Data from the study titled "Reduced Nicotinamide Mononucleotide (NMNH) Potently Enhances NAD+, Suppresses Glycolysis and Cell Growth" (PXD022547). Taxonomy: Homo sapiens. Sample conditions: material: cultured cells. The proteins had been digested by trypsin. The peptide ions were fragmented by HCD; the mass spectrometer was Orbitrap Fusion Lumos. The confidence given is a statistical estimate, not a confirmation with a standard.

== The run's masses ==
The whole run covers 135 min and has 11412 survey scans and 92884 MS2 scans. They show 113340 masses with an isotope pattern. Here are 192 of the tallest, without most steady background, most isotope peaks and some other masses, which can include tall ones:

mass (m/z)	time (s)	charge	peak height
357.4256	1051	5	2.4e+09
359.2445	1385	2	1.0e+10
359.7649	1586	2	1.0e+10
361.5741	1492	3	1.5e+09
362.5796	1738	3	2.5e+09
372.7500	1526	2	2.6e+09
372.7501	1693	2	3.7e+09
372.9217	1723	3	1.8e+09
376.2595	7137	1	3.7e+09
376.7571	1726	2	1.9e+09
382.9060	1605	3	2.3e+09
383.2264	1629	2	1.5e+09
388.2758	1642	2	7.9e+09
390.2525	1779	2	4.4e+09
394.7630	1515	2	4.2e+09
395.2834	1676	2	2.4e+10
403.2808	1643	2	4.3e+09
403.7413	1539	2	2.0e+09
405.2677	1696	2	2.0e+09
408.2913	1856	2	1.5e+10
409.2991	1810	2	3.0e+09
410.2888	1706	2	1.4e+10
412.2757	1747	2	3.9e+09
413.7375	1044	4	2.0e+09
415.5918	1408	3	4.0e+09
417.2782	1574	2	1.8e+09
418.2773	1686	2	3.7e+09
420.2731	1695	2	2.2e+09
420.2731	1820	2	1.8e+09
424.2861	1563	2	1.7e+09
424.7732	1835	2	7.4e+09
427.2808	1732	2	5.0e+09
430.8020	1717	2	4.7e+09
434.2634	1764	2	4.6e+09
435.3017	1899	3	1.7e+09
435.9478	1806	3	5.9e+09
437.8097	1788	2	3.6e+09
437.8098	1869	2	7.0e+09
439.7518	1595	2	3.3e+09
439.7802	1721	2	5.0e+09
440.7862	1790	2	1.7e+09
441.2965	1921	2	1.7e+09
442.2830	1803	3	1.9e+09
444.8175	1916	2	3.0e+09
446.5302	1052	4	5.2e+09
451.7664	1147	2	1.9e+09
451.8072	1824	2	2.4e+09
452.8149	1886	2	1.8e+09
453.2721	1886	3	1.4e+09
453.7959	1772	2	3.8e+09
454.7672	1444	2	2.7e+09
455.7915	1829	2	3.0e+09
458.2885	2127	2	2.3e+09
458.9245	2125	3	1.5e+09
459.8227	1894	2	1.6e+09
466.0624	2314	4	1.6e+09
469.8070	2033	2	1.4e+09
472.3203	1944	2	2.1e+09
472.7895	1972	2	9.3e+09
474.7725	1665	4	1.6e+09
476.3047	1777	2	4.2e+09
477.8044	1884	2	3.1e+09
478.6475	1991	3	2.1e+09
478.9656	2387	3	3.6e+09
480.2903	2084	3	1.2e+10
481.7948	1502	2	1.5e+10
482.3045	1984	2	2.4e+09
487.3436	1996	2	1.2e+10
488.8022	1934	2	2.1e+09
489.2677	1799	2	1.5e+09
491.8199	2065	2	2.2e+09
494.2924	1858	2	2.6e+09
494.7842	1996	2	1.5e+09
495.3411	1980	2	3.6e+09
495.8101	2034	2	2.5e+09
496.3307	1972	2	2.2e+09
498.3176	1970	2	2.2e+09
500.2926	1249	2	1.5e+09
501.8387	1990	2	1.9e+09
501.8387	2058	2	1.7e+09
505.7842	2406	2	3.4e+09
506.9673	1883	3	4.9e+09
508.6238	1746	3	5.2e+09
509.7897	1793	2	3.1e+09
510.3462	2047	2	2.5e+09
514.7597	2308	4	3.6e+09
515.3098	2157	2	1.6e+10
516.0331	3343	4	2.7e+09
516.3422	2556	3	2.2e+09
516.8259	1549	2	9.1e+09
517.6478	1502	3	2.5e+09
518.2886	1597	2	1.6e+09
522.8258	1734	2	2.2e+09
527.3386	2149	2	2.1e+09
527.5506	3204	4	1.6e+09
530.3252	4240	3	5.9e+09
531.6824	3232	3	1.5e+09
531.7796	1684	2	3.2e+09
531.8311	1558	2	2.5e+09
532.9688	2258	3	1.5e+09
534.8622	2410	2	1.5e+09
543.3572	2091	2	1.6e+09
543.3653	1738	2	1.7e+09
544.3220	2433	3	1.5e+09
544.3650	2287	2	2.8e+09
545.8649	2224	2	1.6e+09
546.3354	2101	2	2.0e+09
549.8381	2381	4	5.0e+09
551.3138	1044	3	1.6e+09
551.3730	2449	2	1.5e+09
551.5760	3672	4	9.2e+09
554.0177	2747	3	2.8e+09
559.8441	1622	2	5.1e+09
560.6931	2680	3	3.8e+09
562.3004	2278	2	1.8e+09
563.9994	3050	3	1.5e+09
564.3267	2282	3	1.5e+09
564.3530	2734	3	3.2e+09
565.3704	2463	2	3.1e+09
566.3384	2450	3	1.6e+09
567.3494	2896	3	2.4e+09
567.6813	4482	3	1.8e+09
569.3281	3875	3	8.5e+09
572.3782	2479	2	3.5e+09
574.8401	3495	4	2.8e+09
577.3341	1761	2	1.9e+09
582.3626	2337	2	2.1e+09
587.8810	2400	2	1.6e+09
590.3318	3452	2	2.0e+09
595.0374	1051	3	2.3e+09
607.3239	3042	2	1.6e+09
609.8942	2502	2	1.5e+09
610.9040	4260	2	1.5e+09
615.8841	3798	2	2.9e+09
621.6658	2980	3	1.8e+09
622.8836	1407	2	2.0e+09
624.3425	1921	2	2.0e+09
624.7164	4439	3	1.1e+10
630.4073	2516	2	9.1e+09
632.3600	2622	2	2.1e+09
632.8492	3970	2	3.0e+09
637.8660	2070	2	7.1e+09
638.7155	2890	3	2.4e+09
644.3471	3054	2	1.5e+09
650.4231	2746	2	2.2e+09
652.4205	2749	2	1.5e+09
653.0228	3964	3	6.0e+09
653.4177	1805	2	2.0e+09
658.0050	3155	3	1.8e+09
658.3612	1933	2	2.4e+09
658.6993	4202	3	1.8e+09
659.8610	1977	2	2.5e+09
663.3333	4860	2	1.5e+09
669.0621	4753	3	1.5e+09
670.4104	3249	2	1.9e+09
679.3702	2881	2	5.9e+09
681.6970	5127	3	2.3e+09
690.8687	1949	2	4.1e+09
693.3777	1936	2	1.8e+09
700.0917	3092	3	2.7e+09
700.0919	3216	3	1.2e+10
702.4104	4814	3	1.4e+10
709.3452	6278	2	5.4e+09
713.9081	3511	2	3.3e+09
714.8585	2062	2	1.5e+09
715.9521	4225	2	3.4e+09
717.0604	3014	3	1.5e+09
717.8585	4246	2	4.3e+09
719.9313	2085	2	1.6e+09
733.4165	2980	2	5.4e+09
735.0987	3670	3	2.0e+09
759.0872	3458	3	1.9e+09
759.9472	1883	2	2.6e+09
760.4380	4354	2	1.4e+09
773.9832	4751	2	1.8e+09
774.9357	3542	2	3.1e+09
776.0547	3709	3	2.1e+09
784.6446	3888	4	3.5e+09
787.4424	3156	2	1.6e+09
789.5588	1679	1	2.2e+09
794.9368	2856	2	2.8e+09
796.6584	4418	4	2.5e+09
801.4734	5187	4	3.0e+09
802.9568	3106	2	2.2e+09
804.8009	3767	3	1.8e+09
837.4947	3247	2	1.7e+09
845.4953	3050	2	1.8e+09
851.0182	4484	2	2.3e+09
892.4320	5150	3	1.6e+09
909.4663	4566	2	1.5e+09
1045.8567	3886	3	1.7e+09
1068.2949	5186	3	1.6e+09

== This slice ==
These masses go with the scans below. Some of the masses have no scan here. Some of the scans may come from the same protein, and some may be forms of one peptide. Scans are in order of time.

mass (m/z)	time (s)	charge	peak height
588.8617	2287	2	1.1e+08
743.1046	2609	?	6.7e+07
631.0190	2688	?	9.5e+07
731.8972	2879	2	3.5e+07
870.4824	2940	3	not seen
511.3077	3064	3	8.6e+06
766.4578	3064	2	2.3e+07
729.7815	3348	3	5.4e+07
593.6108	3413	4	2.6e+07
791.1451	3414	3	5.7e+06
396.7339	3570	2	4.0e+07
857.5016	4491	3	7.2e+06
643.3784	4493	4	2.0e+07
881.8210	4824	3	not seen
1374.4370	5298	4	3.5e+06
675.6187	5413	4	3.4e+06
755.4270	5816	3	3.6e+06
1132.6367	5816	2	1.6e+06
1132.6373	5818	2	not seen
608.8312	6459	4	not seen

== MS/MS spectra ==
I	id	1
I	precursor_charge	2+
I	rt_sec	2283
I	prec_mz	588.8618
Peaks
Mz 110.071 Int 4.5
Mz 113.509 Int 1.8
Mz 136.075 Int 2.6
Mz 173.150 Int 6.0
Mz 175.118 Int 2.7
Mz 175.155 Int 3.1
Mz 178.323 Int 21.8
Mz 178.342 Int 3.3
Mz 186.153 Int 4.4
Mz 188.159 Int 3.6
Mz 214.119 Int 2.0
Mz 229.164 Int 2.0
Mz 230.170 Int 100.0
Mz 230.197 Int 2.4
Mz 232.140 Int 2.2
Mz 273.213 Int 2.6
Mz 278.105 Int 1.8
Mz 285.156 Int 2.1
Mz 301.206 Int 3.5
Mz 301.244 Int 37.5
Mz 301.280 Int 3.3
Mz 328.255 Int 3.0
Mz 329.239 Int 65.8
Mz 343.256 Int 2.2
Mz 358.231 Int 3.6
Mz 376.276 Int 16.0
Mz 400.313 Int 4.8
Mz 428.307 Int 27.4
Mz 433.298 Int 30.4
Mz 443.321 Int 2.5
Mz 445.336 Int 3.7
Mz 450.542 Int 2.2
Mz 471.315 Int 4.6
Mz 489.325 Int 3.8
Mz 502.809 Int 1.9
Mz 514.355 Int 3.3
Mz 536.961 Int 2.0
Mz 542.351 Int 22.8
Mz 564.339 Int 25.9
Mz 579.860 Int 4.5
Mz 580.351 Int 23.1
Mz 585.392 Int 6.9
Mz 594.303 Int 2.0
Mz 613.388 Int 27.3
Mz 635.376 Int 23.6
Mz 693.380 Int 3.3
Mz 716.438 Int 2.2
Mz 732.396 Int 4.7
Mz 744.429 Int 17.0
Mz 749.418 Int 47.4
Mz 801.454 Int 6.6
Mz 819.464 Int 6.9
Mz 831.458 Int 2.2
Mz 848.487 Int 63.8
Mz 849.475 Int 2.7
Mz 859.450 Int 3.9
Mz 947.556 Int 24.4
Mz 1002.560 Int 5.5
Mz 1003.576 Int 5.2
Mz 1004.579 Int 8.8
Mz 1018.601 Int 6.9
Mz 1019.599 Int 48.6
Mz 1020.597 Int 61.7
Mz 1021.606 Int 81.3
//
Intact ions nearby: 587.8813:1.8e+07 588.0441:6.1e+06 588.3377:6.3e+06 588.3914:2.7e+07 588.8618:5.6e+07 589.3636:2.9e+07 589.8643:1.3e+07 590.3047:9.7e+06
Peak assignments:
214.12 VN internal
230.17 tag ion
285.16 VNA internal
301.24 a1
329.24 b1
376.28 y1
400.31 a2
428.31 b2
433.30 y2
514.36 a3
542.35 b3
564.34 y3
579.86 parent-H2O(2+)
580.35 parent-NH3(2+)
585.39 a4
613.39 b4
635.38 y4
716.44 a5
732.40 y5-NH3
744.43 b5
749.42 y5
801.45 b6
831.46 y6-NH3
848.49 y6
Candidate sequences: {"(+229.16)-VVNAMGK(+229.16)": "almost certain, 99%"}

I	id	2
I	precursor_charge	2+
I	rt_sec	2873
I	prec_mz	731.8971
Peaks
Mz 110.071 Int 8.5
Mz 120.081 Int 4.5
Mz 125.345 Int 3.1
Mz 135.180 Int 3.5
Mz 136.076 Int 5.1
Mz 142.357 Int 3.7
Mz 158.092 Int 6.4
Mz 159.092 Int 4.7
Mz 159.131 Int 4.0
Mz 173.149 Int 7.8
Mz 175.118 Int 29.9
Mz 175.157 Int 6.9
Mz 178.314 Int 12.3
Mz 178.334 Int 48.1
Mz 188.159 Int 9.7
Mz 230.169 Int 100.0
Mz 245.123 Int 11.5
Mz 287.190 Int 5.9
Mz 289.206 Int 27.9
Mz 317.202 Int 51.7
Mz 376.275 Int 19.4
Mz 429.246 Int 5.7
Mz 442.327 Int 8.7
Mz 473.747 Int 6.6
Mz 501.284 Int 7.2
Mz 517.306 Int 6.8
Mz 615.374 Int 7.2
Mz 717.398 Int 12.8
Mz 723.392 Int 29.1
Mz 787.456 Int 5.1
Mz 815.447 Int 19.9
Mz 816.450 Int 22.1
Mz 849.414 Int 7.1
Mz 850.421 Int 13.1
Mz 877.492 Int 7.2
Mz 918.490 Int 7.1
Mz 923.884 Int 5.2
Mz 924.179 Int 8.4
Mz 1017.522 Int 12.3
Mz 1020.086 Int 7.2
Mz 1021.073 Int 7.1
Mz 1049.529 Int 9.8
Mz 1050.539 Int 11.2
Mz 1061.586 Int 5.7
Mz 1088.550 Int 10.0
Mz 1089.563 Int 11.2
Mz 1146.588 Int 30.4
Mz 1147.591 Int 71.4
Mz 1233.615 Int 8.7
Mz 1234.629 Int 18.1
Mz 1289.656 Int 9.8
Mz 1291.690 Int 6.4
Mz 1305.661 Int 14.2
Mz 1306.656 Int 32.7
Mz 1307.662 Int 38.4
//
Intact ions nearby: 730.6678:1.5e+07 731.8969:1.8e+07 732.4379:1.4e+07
Peak assignments:
158.09 y1-NH3
175.12 y1
230.17 tag ion
245.12 y2-NH3
289.21 a1
317.20 b1
429.25 y4-NH3
501.28 b3
517.31 y5
723.39 parent-NH3(2+)
815.45 b6
849.41 y8
1017.52 b8
1049.53 y10
1050.54 y10 isotope
1088.55 b9
1146.59 y11
Candidate sequences: {"(+229.16)-SPSISNMAALSR": "almost certain, 99%"}

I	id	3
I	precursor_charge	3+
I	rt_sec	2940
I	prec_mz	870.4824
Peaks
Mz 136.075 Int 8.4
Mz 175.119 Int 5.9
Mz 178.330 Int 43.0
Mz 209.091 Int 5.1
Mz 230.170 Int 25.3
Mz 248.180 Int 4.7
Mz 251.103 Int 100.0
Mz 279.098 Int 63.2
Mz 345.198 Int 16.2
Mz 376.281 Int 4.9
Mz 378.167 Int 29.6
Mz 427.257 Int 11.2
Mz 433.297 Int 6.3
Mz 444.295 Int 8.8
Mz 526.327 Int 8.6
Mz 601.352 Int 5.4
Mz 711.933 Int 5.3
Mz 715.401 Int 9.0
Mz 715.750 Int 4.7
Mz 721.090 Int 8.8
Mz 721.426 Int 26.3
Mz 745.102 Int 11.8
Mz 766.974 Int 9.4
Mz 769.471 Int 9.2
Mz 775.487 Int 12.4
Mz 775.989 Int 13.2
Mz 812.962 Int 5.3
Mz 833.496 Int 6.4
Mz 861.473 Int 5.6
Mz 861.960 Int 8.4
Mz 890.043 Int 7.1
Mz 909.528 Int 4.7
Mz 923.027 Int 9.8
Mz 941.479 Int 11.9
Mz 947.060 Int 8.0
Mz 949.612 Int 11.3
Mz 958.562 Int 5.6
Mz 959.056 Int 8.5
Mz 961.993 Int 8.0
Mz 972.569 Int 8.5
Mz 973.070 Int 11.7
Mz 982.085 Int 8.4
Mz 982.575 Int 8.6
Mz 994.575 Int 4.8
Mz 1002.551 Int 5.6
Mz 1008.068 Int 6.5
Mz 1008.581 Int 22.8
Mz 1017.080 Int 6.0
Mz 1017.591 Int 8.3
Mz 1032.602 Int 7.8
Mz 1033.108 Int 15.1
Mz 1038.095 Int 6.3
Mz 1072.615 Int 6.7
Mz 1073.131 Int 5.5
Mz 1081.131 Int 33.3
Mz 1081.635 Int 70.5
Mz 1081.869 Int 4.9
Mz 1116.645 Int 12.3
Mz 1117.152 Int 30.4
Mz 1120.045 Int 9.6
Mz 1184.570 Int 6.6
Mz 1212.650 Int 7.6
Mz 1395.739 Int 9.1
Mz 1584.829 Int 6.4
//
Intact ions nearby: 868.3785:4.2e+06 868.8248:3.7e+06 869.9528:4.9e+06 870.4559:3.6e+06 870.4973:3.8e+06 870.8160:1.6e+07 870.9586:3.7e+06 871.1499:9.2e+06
Peak assignments: none made
Candidate sequences: no peptide assigned

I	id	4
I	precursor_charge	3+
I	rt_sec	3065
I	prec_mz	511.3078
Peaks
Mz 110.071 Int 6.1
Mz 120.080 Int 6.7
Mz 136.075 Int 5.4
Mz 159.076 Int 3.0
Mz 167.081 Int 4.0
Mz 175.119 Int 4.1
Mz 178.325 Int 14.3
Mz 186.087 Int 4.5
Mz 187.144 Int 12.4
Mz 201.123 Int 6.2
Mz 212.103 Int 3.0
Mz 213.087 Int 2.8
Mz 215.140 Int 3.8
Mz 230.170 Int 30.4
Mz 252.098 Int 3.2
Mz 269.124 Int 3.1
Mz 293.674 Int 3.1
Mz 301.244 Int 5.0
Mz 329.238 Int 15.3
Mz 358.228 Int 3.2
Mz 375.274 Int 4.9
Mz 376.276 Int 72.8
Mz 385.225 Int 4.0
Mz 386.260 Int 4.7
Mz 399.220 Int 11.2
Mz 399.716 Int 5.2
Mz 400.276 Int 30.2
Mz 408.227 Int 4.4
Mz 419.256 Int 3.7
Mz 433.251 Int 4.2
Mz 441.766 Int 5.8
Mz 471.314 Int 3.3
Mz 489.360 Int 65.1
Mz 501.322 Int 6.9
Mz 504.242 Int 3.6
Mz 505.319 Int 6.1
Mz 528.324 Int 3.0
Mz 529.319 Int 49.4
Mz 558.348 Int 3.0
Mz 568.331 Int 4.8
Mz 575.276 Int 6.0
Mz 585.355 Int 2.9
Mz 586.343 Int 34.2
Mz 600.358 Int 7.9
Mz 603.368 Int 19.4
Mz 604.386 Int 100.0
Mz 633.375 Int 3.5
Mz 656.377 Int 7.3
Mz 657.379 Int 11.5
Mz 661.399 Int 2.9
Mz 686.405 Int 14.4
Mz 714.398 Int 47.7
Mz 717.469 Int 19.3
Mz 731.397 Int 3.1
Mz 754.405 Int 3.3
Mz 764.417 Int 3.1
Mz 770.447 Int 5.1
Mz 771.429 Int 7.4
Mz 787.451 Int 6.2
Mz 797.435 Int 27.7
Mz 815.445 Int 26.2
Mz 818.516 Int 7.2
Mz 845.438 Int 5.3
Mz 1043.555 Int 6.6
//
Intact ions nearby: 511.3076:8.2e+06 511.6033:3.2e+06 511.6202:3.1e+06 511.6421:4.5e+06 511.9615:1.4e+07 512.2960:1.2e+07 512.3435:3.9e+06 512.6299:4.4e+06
Peak assignments:
186.09 GQ internal
187.14 TL-CO internal
215.14 TL internal
230.17 tag ion
301.24 a1
329.24 b1
376.28 y1
400.28 b2
489.36 y2
501.32 a3
529.32 b3
558.35 a4
568.33 b4-H2O
586.34 b4
604.39 y3
686.41 a5
714.40 b5
717.47 y4
787.45 a6
797.44 b6-H2O
815.45 b6
818.52 y5
1043.56 b8
Candidate sequences: {"(+229.16)-VAEGQTLDLK(+229.16)": "almost certain, 99%"}
Apparently also in the isolation window: (+229.16)-QLEMNLAEAER (3+), giving y1 175.12, b2 471.31, y4 504.24, y5 575.28, b3 600.36, b4 731.40, b5 845.44

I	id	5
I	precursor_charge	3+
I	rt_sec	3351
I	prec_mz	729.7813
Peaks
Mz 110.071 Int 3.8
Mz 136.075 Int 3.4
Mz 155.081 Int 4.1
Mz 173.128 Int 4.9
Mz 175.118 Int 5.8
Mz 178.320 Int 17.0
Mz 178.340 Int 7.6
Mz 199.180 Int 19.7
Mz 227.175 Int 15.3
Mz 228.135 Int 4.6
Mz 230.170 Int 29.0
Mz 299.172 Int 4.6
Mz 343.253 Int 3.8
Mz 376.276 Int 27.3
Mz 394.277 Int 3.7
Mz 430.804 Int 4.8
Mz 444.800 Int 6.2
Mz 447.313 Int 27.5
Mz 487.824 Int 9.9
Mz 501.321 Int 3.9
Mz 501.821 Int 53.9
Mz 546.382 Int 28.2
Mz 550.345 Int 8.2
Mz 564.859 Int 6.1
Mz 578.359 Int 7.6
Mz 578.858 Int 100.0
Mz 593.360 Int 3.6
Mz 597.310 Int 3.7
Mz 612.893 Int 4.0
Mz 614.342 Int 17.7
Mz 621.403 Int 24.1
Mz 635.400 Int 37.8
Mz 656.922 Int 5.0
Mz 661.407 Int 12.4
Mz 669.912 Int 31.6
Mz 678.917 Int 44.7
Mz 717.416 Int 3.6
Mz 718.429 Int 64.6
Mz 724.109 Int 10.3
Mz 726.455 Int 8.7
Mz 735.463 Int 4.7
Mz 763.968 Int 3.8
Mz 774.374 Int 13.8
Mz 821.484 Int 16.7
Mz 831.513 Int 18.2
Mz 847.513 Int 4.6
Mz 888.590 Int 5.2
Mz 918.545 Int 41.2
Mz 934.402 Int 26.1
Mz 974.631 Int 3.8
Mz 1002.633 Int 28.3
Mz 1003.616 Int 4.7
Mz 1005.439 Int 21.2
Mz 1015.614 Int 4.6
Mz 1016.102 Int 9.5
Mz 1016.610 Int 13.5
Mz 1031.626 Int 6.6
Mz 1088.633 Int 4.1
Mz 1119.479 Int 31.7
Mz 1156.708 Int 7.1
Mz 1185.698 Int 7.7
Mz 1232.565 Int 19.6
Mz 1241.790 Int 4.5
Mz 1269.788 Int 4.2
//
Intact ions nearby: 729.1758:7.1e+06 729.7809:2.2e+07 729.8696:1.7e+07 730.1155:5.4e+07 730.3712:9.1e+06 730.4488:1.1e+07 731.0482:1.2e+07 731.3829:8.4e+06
Peak assignments:
155.08 PG internal
230.17 tag ion
343.25 b1
376.28 y1
394.28 b3(2+)
444.80 b4(2+)
447.31 y2
501.82 b5(2+)
546.38 y3
550.35 b6(2+)
578.86 b7(2+)
593.36 y10(2+)
635.40 b8(2+)
661.41 y4
669.91 b9-H2O(2+)
678.92 b9(2+)
718.43 y5
724.11 parent-NH3(3+)
726.46 b10-H2O(2+)
735.46 b10(2+)
763.97 b11(2+)
821.48 b12(2+)
831.51 y6
888.59 b4
918.55 y7
1002.63 b5
1031.63 y8
1156.71 b7
1185.70 y10
1241.79 a8
1269.79 b8
Candidate sequences: {"(+229.16)-IK(+229.16)STNPGISIGDVAK(+229.16)": "almost certain, 99%"}

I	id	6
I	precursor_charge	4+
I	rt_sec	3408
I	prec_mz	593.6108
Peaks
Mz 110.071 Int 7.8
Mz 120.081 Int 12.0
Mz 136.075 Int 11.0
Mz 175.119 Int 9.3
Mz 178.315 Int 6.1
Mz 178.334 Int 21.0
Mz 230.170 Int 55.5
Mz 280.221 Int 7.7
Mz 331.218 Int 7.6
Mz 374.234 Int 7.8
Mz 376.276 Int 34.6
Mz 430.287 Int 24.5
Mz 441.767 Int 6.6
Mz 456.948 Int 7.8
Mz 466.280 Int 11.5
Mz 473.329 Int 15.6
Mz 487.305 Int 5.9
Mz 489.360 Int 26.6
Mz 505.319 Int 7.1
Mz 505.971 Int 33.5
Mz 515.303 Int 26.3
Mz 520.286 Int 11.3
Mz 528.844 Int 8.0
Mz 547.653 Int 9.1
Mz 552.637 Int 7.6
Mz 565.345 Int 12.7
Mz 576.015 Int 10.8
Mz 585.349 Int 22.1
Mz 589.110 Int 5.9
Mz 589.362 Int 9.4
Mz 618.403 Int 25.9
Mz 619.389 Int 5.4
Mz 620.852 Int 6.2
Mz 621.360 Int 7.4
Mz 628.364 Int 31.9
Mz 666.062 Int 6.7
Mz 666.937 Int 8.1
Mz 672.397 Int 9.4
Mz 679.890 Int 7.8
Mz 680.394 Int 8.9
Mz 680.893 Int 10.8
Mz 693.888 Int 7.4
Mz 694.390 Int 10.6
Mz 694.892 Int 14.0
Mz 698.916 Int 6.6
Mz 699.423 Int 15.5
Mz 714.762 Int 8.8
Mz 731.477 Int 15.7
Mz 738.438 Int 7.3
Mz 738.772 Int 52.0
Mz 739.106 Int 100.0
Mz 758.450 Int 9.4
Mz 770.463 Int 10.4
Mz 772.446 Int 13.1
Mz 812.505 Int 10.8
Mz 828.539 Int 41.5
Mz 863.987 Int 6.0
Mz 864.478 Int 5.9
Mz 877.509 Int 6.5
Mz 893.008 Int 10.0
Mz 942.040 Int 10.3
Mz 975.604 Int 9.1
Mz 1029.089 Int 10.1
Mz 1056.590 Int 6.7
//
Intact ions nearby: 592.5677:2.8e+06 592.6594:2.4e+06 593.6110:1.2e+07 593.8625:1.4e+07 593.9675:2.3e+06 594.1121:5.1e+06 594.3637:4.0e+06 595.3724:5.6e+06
Peak assignments:
120.08 immonium F
136.08 immonium Y
230.17 tag ion
374.23 b2(2+)
376.28 y1
466.28 b5(3+)
489.36 y2
515.30 b6(3+)
520.29 b4(2+)
547.65 b7(3+)
585.35 b8(3+)
589.11 parent-H2O(4+)
589.36 parent-H2O(4+) isotope
618.40 y3
628.36 b9(3+)
666.06 b10(3+)
666.94 y7(2+)
698.92 b5(2+)
772.45 b6(2+)
828.54 y5
893.01 y10(2+)
942.04 b9(2+)
975.60 y6
Candidate sequences: {"(+229.16)-K(+229.16)C(+57.02)YEK(+229.16)FPLELK(+229.16)": "almost certain, 99%"}

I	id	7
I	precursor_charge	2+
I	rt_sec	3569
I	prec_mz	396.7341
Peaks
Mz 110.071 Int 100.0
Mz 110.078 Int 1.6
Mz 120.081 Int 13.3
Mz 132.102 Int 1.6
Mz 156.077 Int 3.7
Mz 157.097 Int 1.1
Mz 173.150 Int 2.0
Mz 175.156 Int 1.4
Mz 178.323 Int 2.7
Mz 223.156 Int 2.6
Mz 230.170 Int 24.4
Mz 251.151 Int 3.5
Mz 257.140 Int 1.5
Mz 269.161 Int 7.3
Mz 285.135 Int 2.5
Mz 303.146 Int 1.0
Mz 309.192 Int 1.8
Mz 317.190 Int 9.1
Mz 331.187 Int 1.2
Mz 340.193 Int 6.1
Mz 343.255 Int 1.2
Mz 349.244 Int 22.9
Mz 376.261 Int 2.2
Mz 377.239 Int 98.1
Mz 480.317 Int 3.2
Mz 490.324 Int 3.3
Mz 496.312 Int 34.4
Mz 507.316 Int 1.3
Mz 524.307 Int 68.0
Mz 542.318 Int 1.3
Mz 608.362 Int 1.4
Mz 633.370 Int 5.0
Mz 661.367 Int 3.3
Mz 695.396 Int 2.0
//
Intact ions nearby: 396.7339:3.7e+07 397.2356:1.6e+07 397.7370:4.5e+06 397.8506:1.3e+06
Peak assignments: none made
Candidate sequences: unknown

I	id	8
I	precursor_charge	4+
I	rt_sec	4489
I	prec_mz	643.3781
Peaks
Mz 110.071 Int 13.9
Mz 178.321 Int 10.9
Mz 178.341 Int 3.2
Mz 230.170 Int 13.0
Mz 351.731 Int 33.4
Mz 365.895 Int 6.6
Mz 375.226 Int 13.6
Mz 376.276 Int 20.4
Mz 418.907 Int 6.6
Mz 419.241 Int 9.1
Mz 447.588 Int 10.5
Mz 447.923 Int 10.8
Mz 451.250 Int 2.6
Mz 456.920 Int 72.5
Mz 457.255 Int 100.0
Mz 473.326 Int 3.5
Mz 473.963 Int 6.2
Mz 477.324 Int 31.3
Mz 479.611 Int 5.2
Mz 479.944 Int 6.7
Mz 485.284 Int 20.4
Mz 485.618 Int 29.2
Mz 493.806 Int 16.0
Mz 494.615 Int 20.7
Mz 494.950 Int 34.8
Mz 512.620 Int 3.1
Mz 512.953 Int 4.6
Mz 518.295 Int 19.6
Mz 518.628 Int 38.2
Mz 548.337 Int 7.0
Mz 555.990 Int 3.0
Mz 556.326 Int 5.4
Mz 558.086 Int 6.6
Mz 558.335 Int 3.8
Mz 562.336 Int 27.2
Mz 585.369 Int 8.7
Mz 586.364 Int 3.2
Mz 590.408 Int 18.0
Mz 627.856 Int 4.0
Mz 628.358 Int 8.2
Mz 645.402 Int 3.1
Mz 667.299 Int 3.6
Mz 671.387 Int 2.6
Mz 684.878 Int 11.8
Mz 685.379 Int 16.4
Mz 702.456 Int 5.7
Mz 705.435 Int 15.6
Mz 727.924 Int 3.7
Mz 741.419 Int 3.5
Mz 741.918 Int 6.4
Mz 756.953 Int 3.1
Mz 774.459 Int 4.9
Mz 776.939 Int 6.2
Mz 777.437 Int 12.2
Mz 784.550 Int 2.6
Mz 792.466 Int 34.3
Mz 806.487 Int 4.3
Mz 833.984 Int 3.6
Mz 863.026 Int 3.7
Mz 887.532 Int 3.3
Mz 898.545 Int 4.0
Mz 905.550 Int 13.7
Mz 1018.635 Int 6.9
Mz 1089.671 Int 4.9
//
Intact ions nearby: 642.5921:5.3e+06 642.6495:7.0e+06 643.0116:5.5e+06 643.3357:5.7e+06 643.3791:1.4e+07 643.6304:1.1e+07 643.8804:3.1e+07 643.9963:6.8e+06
Peak assignments:
110.07 immonium H
230.17 tag ion
351.73 b2(2+)
375.23 b7(3+)
376.28 y1
418.91 b8(3+)
419.24 b8(3+) isotope
456.92 b9(3+)
457.26 b9(3+) isotope
477.32 y2
493.81 b6(2+)
494.62 b10(3+)
494.95 b10(3+) isotope
518.30 b11(3+)
555.99 b12(3+)
556.33 b12(3+) isotope
562.34 b7(2+)
590.41 y3
627.86 b8(2+)
684.88 b9(2+)
685.38 b9(2+) isotope
702.46 b2
705.44 y4
741.42 b10(2+)
774.46 y5-H2O
776.94 b11(2+)
792.47 y5
905.55 y6
1018.64 y7
1089.67 y8
Candidate sequences: {"(+229.16)-K(+229.16)N(+0.98)GGLGHMNIALLSDLTK(+229.16)": "almost certain, 99%"}

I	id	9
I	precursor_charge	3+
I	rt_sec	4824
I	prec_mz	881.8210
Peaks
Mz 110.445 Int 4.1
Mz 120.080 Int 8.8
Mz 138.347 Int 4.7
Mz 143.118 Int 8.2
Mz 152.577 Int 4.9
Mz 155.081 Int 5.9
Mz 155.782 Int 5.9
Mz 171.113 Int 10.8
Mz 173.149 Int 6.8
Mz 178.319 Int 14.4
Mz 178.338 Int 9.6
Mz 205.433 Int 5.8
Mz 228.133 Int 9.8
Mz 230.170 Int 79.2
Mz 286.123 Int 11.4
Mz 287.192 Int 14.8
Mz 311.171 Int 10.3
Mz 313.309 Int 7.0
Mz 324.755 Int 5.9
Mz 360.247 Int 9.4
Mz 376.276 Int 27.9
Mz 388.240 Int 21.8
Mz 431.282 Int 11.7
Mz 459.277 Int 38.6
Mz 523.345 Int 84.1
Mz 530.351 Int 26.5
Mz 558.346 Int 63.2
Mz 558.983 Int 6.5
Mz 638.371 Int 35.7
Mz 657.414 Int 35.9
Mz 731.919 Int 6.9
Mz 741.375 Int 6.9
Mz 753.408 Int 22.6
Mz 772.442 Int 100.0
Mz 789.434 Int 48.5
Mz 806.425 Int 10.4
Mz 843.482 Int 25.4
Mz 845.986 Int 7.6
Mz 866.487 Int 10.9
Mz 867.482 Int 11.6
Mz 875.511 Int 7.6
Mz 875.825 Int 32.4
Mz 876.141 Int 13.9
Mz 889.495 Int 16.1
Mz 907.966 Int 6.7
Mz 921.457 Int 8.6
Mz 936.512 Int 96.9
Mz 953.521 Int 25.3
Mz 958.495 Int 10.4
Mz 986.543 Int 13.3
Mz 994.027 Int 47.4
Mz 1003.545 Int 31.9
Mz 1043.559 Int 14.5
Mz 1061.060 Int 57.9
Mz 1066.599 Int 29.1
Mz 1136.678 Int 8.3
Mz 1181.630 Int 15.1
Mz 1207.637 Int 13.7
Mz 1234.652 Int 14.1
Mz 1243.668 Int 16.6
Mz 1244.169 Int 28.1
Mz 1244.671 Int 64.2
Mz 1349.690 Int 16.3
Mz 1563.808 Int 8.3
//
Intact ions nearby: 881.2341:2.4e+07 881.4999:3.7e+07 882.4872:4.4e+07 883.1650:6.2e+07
Peak assignments:
120.08 immonium F
143.12 AV-CO internal
171.11 AV internal
230.17 tag ion
287.19 b1
360.25 a2
376.28 y1
388.24 b2
431.28 a3
459.28 b3
523.35 y2
530.35 a4
558.35 b4
638.37 y3
657.41 b5
731.92 b10(2+)
772.44 b6
789.43 b11(2+)
843.48 y10(2+)
866.49 y5
875.83 parent-H2O(3+)
876.14 parent-NH3(3+)
889.50 b13(2+)
936.51 y12(2+)
953.52 y6
994.03 y13(2+)
1003.55 b15(2+)
1043.56 y14(2+)
1061.06 b16(2+)
1066.60 y7
1181.63 y8
Candidate sequences: {"(+229.16)-GTAVVN(+0.98)GEFK(+229.16)DLSLDDFK(+229.16)": "almost certain, 99%"}

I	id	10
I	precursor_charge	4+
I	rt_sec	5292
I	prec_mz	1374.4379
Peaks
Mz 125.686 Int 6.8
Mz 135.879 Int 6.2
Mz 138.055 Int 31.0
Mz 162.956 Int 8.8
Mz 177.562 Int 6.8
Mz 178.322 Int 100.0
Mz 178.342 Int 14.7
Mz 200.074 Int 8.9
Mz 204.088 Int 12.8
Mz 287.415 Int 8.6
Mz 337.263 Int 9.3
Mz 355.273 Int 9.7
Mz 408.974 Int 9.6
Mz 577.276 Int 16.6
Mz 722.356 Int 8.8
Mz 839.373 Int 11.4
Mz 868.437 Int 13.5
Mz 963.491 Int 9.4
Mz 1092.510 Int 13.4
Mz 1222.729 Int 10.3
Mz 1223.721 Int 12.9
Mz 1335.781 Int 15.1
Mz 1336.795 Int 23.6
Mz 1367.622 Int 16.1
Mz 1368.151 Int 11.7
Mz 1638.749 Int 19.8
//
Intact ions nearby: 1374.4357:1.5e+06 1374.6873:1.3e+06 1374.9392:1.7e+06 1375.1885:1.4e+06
Peak assignments: none made
Candidate sequences: no peptide assigned

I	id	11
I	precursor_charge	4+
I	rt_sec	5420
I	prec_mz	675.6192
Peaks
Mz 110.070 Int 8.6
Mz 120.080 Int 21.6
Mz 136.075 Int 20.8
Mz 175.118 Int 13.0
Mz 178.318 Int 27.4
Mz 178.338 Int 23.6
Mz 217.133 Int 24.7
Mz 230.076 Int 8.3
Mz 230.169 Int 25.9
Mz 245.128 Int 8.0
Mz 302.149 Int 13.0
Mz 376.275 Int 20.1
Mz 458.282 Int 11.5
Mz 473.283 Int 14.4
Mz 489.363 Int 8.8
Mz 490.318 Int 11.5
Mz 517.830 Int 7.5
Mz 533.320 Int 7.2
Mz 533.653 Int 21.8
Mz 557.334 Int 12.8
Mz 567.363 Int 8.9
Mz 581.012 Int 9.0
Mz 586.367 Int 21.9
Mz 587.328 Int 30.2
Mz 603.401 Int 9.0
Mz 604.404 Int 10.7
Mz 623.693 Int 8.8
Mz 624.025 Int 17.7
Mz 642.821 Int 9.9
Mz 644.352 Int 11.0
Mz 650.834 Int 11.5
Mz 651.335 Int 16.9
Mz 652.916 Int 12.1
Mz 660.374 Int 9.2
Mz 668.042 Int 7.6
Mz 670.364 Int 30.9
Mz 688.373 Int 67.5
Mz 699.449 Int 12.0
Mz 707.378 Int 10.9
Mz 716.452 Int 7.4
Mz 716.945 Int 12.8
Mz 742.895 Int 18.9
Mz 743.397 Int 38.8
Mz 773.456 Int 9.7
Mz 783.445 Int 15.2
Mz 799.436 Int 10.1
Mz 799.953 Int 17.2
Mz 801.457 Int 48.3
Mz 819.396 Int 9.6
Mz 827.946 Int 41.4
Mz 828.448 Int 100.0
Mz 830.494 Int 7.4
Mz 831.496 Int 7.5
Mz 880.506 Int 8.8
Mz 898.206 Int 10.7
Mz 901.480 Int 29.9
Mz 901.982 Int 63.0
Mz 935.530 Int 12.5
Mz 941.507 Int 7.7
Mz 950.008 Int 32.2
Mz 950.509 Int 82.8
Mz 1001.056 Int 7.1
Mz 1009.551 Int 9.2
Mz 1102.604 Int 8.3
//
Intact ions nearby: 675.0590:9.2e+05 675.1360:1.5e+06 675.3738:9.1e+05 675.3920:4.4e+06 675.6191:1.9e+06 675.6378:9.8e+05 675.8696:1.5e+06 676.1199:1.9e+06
Peak assignments:
110.07 immonium H
120.08 immonium F
136.08 immonium Y
175.12 y1
230.17 tag ion
302.15 PFG internal
458.28 b2
587.33 b3
650.83 y10(2+)
651.34 y10(2+) isotope
660.37 a4
670.36 b4-H2O
688.37 b4
707.38 y11(2+)
742.90 y12(2+)
773.46 a5
783.45 b5-H2O
799.44 y13(2+)
801.46 b5
819.40 y6
827.95 y14(2+)
880.51 b6-H2O
901.48 y15(2+)
901.98 y15(2+) isotope
950.01 y16(2+)
1102.60 b8
Candidate sequences: {"(+229.16)-DLETLPFGIALPIRDAIYHC(+57.02)R": "almost certain, 99%"}

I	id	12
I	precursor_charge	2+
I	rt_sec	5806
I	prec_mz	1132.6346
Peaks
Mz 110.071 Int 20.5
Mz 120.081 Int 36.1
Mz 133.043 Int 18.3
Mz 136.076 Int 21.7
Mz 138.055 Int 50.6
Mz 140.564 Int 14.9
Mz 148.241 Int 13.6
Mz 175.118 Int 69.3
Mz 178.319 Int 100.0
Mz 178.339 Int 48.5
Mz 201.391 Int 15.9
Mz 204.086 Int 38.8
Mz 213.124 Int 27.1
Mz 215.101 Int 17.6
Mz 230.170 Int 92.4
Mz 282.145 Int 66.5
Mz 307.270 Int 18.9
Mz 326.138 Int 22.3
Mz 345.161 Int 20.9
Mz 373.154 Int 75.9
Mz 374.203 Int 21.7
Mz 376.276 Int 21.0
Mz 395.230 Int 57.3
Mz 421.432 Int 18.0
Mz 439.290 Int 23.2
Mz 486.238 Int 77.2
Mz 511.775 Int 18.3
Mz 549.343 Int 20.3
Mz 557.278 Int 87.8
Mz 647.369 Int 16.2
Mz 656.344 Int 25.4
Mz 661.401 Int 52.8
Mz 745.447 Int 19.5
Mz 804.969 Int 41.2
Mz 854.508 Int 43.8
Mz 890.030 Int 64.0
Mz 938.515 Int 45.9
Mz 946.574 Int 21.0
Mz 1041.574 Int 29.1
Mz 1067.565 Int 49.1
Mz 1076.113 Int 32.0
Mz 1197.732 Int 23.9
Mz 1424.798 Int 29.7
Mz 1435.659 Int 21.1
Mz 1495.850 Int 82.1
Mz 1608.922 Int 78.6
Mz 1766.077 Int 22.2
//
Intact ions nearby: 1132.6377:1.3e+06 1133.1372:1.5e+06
Peak assignments:
133.04 immonium C(cam)
136.08 immonium Y
175.12 y1
213.12 b2
230.17 tag ion
345.16 a3
373.15 b3
486.24 b4
557.28 b5
656.34 b6
661.40 y5
804.97 y11(2+)
854.51 y12(2+)
890.03 y13(2+)
938.52 y7
946.57 y14(2+)
1067.57 y8
1076.11 y16(2+)
1197.73 b9
1424.80 y9
1495.85 y10
1608.92 y11
Candidate sequences: {"(+42.01)-AVC(+57.02)IAVIAK(+229.16)ENYPLYIR": "almost certain, 99%"}

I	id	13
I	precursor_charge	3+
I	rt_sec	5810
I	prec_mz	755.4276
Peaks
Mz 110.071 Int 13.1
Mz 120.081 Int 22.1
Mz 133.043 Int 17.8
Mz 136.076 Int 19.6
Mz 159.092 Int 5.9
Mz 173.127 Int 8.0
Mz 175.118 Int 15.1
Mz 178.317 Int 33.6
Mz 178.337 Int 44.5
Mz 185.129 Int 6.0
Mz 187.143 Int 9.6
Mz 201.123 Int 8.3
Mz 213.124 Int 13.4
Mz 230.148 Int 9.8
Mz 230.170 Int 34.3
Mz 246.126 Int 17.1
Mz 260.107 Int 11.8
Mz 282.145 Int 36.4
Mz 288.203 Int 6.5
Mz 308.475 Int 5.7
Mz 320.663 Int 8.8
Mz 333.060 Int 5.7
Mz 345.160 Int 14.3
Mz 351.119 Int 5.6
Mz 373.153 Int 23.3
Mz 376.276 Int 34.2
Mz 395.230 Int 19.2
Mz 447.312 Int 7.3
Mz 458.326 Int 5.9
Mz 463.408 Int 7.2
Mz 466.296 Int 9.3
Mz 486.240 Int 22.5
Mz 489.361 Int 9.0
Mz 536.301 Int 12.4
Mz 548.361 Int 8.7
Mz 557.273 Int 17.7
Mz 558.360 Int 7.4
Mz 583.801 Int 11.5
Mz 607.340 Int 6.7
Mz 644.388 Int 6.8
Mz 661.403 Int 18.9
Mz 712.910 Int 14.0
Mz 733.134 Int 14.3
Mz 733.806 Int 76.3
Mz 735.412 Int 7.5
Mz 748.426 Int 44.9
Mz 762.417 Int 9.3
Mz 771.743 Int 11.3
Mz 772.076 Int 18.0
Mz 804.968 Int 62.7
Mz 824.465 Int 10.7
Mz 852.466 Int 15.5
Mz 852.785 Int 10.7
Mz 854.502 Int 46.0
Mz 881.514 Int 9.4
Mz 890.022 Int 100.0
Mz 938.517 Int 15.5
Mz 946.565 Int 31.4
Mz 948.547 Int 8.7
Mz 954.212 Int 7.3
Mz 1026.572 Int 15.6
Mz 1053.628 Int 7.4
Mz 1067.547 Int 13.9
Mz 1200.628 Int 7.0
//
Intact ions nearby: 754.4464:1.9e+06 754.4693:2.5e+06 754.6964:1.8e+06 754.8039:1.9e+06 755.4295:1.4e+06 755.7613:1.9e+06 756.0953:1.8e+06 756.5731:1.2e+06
Same neutral mass as scan 12, in a different charge state and at about the same time. Recurring here: that scan's y1, y5, y7, y8, y11(2+), y12(2+), y13(2+) and y14(2+).
Peak assignments:
133.04 immonium C(cam)
136.08 immonium Y
175.12 y1
185.13 a2
213.12 b2
230.17 tag ion
260.11 VC(+57.02) internal
288.20 y2
345.16 a3
373.15 b3
486.24 b4
557.27 b5
661.40 y5
712.91 y9(2+)
748.43 y10(2+)
804.97 y11(2+)
824.47 y6
854.50 y12(2+)
881.51 y13-NH3(2+)
890.02 y13(2+)
938.52 y7
946.57 y14(2+)
1026.57 y15(2+)
1067.55 y8
Candidate sequences: {"(+42.01)-AVC(+57.02)IAVIAK(+229.16)ENYPLYIR": "almost certain, 99%"}

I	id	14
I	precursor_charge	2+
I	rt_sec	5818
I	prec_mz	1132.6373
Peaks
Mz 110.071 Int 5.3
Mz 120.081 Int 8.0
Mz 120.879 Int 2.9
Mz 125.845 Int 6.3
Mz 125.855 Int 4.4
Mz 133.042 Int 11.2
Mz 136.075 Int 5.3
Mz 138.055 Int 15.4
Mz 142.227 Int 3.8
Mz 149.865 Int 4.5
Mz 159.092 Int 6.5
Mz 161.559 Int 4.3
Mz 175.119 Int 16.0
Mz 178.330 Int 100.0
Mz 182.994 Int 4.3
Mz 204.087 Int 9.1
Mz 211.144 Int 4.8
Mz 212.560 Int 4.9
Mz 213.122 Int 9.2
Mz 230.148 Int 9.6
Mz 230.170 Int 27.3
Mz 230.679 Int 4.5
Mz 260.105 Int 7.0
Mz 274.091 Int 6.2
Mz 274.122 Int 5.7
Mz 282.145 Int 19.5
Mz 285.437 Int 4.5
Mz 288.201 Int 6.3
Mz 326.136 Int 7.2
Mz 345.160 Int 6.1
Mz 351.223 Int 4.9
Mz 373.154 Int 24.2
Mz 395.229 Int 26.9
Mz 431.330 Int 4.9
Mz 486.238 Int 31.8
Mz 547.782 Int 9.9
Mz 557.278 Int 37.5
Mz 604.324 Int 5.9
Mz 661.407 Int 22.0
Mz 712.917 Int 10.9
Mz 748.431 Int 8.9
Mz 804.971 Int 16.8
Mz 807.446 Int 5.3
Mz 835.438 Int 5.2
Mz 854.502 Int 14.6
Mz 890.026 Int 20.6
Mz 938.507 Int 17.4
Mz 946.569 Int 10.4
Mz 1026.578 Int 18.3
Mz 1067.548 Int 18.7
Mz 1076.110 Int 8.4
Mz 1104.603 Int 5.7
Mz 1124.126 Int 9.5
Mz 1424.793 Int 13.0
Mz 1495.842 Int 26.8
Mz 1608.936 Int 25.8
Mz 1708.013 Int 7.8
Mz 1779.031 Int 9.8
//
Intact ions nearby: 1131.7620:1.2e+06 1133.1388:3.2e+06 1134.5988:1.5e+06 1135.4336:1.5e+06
The same neutral mass as scan 13, in a different charge state and at about the same time. The peaks in common include scan 13's y8, y9(2+), y10(2+), y11(2+), y12(2+), y13(2+), y14(2+) and y15(2+).
Peak assignments:
133.04 immonium C(cam)
136.08 immonium Y
175.12 y1
211.14 PL internal
213.12 b2
230.17 tag ion
260.11 VC(+57.02) internal
274.12 C(+57.02)I internal
288.20 y2
345.16 a3
373.15 b3
486.24 b4
557.28 b5
661.41 y5
712.92 y9(2+)
748.43 y10(2+)
804.97 y11(2+)
807.45 y6-NH3
854.50 y12(2+)
890.03 y13(2+)
938.51 y7
946.57 y14(2+)
1026.58 y15(2+)
1067.55 y8
1076.11 y16(2+)
1124.13 parent-NH3(2+)
1424.79 y9
1495.84 y10
1608.94 y11
1708.01 y12
1779.03 y13
Candidate sequences: {"(+42.01)-AVC(+57.02)IAVIAK(+229.16)ENYPLYIR": "almost certain, 99%"}

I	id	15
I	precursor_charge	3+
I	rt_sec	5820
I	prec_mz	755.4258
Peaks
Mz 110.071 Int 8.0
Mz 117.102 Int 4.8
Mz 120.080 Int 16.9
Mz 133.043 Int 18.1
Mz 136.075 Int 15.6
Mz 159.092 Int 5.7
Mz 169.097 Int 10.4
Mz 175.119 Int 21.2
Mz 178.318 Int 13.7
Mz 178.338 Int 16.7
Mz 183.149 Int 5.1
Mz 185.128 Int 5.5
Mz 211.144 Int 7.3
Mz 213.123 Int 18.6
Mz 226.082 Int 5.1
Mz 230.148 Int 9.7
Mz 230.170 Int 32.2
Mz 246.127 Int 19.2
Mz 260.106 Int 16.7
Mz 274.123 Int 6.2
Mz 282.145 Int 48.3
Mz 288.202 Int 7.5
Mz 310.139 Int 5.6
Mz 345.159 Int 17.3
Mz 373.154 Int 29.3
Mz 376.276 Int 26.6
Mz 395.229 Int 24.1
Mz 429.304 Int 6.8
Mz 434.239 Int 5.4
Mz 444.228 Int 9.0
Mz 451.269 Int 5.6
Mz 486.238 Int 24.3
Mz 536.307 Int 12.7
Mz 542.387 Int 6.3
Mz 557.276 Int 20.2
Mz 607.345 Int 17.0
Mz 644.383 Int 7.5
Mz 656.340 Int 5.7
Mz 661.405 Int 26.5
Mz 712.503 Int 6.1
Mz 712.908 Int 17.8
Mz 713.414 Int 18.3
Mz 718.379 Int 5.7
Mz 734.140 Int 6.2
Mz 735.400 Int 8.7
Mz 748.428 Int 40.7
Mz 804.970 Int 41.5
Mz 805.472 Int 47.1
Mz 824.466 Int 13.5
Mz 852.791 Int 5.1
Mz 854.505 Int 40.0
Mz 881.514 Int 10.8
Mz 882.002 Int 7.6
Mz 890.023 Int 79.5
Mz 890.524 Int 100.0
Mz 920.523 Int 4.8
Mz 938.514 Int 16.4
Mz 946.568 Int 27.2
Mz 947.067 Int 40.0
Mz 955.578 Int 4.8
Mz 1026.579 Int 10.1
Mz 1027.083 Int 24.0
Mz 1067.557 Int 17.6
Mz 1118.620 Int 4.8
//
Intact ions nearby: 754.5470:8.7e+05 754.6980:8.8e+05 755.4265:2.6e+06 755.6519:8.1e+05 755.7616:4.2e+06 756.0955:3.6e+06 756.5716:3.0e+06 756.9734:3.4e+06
Same neutral mass as scan 12, at another charge and at about the same time. Shared peaks include that scan's y1, y5, y7, y8, y11(2+), y12(2+), y13(2+) and y14(2+).
Peak assignments:
133.04 immonium C(cam)
136.08 immonium Y
175.12 y1
183.15 PL-CO internal
185.13 a2
211.14 PL internal
213.12 b2
230.17 tag ion
246.13 C(+57.02)I-CO internal
260.11 VC(+57.02) internal
274.12 C(+57.02)I internal
288.20 y2
345.16 a3
373.15 b3
429.30 AK(+229.16) internal
434.24 y3-NH3
444.23 VC(+57.02)IA internal
451.27 y3
486.24 b4
542.39 IAK(+229.16) internal
557.28 b5
644.38 y5-NH3
656.34 b6
661.41 y5
712.91 y9(2+)
713.41 y9(2+) isotope
748.43 y10(2+)
804.97 y11(2+)
805.47 y11(2+) isotope
824.47 y6
854.51 y12(2+)
881.51 y13-NH3(2+)
890.02 y13(2+)
890.52 y13(2+) isotope
938.51 y7
946.57 y14(2+)
947.07 y14(2+) isotope
1026.58 y15(2+)
1027.08 y15(2+) isotope
1067.56 y8
Candidate sequences: {"(+42.01)-AVC(+57.02)IAVIAK(+229.16)ENYPLYIR": "almost certain, 99%"}

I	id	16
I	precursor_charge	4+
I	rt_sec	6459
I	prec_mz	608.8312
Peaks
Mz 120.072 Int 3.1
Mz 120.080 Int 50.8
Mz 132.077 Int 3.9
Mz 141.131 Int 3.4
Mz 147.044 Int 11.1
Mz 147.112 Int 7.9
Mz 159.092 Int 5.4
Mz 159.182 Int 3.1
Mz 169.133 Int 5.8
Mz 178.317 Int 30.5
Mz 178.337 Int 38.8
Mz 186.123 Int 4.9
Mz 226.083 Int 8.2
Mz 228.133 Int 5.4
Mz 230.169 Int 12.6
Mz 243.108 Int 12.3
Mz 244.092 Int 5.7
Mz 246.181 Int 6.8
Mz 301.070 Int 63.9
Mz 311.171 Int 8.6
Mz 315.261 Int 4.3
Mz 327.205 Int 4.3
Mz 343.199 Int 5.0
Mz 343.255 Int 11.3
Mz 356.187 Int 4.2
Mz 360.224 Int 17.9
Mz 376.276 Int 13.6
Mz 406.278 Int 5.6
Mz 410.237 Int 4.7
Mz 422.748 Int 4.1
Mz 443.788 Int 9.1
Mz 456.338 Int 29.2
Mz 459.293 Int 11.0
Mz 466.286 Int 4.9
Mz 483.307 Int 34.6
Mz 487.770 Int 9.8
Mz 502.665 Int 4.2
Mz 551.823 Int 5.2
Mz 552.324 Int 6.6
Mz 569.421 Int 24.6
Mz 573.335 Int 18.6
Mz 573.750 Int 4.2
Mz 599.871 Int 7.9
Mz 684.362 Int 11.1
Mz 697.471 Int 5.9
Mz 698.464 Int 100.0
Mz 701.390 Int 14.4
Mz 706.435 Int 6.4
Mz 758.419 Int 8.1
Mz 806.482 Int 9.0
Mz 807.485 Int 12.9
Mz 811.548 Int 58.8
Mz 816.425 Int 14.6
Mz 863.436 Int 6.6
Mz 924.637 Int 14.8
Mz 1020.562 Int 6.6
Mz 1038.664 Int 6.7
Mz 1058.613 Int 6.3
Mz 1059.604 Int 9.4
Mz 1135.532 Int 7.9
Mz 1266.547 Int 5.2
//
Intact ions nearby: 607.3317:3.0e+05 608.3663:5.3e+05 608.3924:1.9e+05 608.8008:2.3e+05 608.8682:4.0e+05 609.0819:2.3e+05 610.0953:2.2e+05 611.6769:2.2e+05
Peak assignments: none made
Candidate sequences: unknown

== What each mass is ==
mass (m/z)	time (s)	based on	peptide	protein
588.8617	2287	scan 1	(+229.16)-VVNAMGK(+229.16)	LIMS1
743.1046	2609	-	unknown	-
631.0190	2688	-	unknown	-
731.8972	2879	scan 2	(+229.16)-SPSISNMAALSR	ANAPC1
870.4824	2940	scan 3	unknown	-
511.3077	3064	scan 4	(+229.16)-VAEGQTLDLK(+229.16)	HSPG2
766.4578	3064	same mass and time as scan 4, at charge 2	(+229.16)-VAEGQTLDLK(+229.16)	HSPG2
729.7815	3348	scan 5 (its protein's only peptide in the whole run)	(+229.16)-IK(+229.16)STNPGISIGDVAK(+229.16)	HMGB3 (rests on one peptide)
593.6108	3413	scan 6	(+229.16)-K(+229.16)C(+57.02)YEK(+229.16)FPLELK(+229.16)	LIMS1
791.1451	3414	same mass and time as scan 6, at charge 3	(+229.16)-K(+229.16)C(+57.02)YEK(+229.16)FPLELK(+229.16)	LIMS1
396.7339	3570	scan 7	unknown	-
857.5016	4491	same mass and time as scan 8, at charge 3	(+229.16)-K(+229.16)N(+0.98)GGLGHMNIALLSDLTK(+229.16)	PRDX3
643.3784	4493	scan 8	(+229.16)-K(+229.16)N(+0.98)GGLGHMNIALLSDLTK(+229.16)	PRDX3
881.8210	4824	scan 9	(+229.16)-GTAVVN(+0.98)GEFK(+229.16)DLSLDDFK(+229.16)	PRDX3
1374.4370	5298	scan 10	unknown	-
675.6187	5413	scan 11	(+229.16)-DLETLPFGIALPIRDAIYHC(+57.02)R	ANAPC1
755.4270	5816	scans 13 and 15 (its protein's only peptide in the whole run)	(+42.01)-AVC(+57.02)IAVIAK(+229.16)ENYPLYIR	TRAPPC2L (rests on one peptide)
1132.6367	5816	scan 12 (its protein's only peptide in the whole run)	(+42.01)-AVC(+57.02)IAVIAK(+229.16)ENYPLYIR	TRAPPC2L (rests on one peptide)
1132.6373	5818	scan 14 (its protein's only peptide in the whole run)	(+42.01)-AVC(+57.02)IAVIAK(+229.16)ENYPLYIR	TRAPPC2L (rests on one peptide)
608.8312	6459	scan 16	unknown	-

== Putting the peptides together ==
- Scans 1 and 6: 2 peptides of LIM and senescent cell antigen-like-containing domain protein 1 (LIMS1, P48059). These scans cover residues 204-210 and 302-312 of its 325 residues.
- Scans 2 and 11: 2 peptides of Anaphase-promoting complex subunit 1 (ANAPC1, Q9H1A4). These scans cover residues 341-352 and 943-963 of its 1944 residues.
- Scans 8 and 9: 2 peptides of Thioredoxin-dependent peroxide reductase, mitochondrial (PRDX3, P30048). These scans cover residues 74-91 and 149-166 of its 256 residues.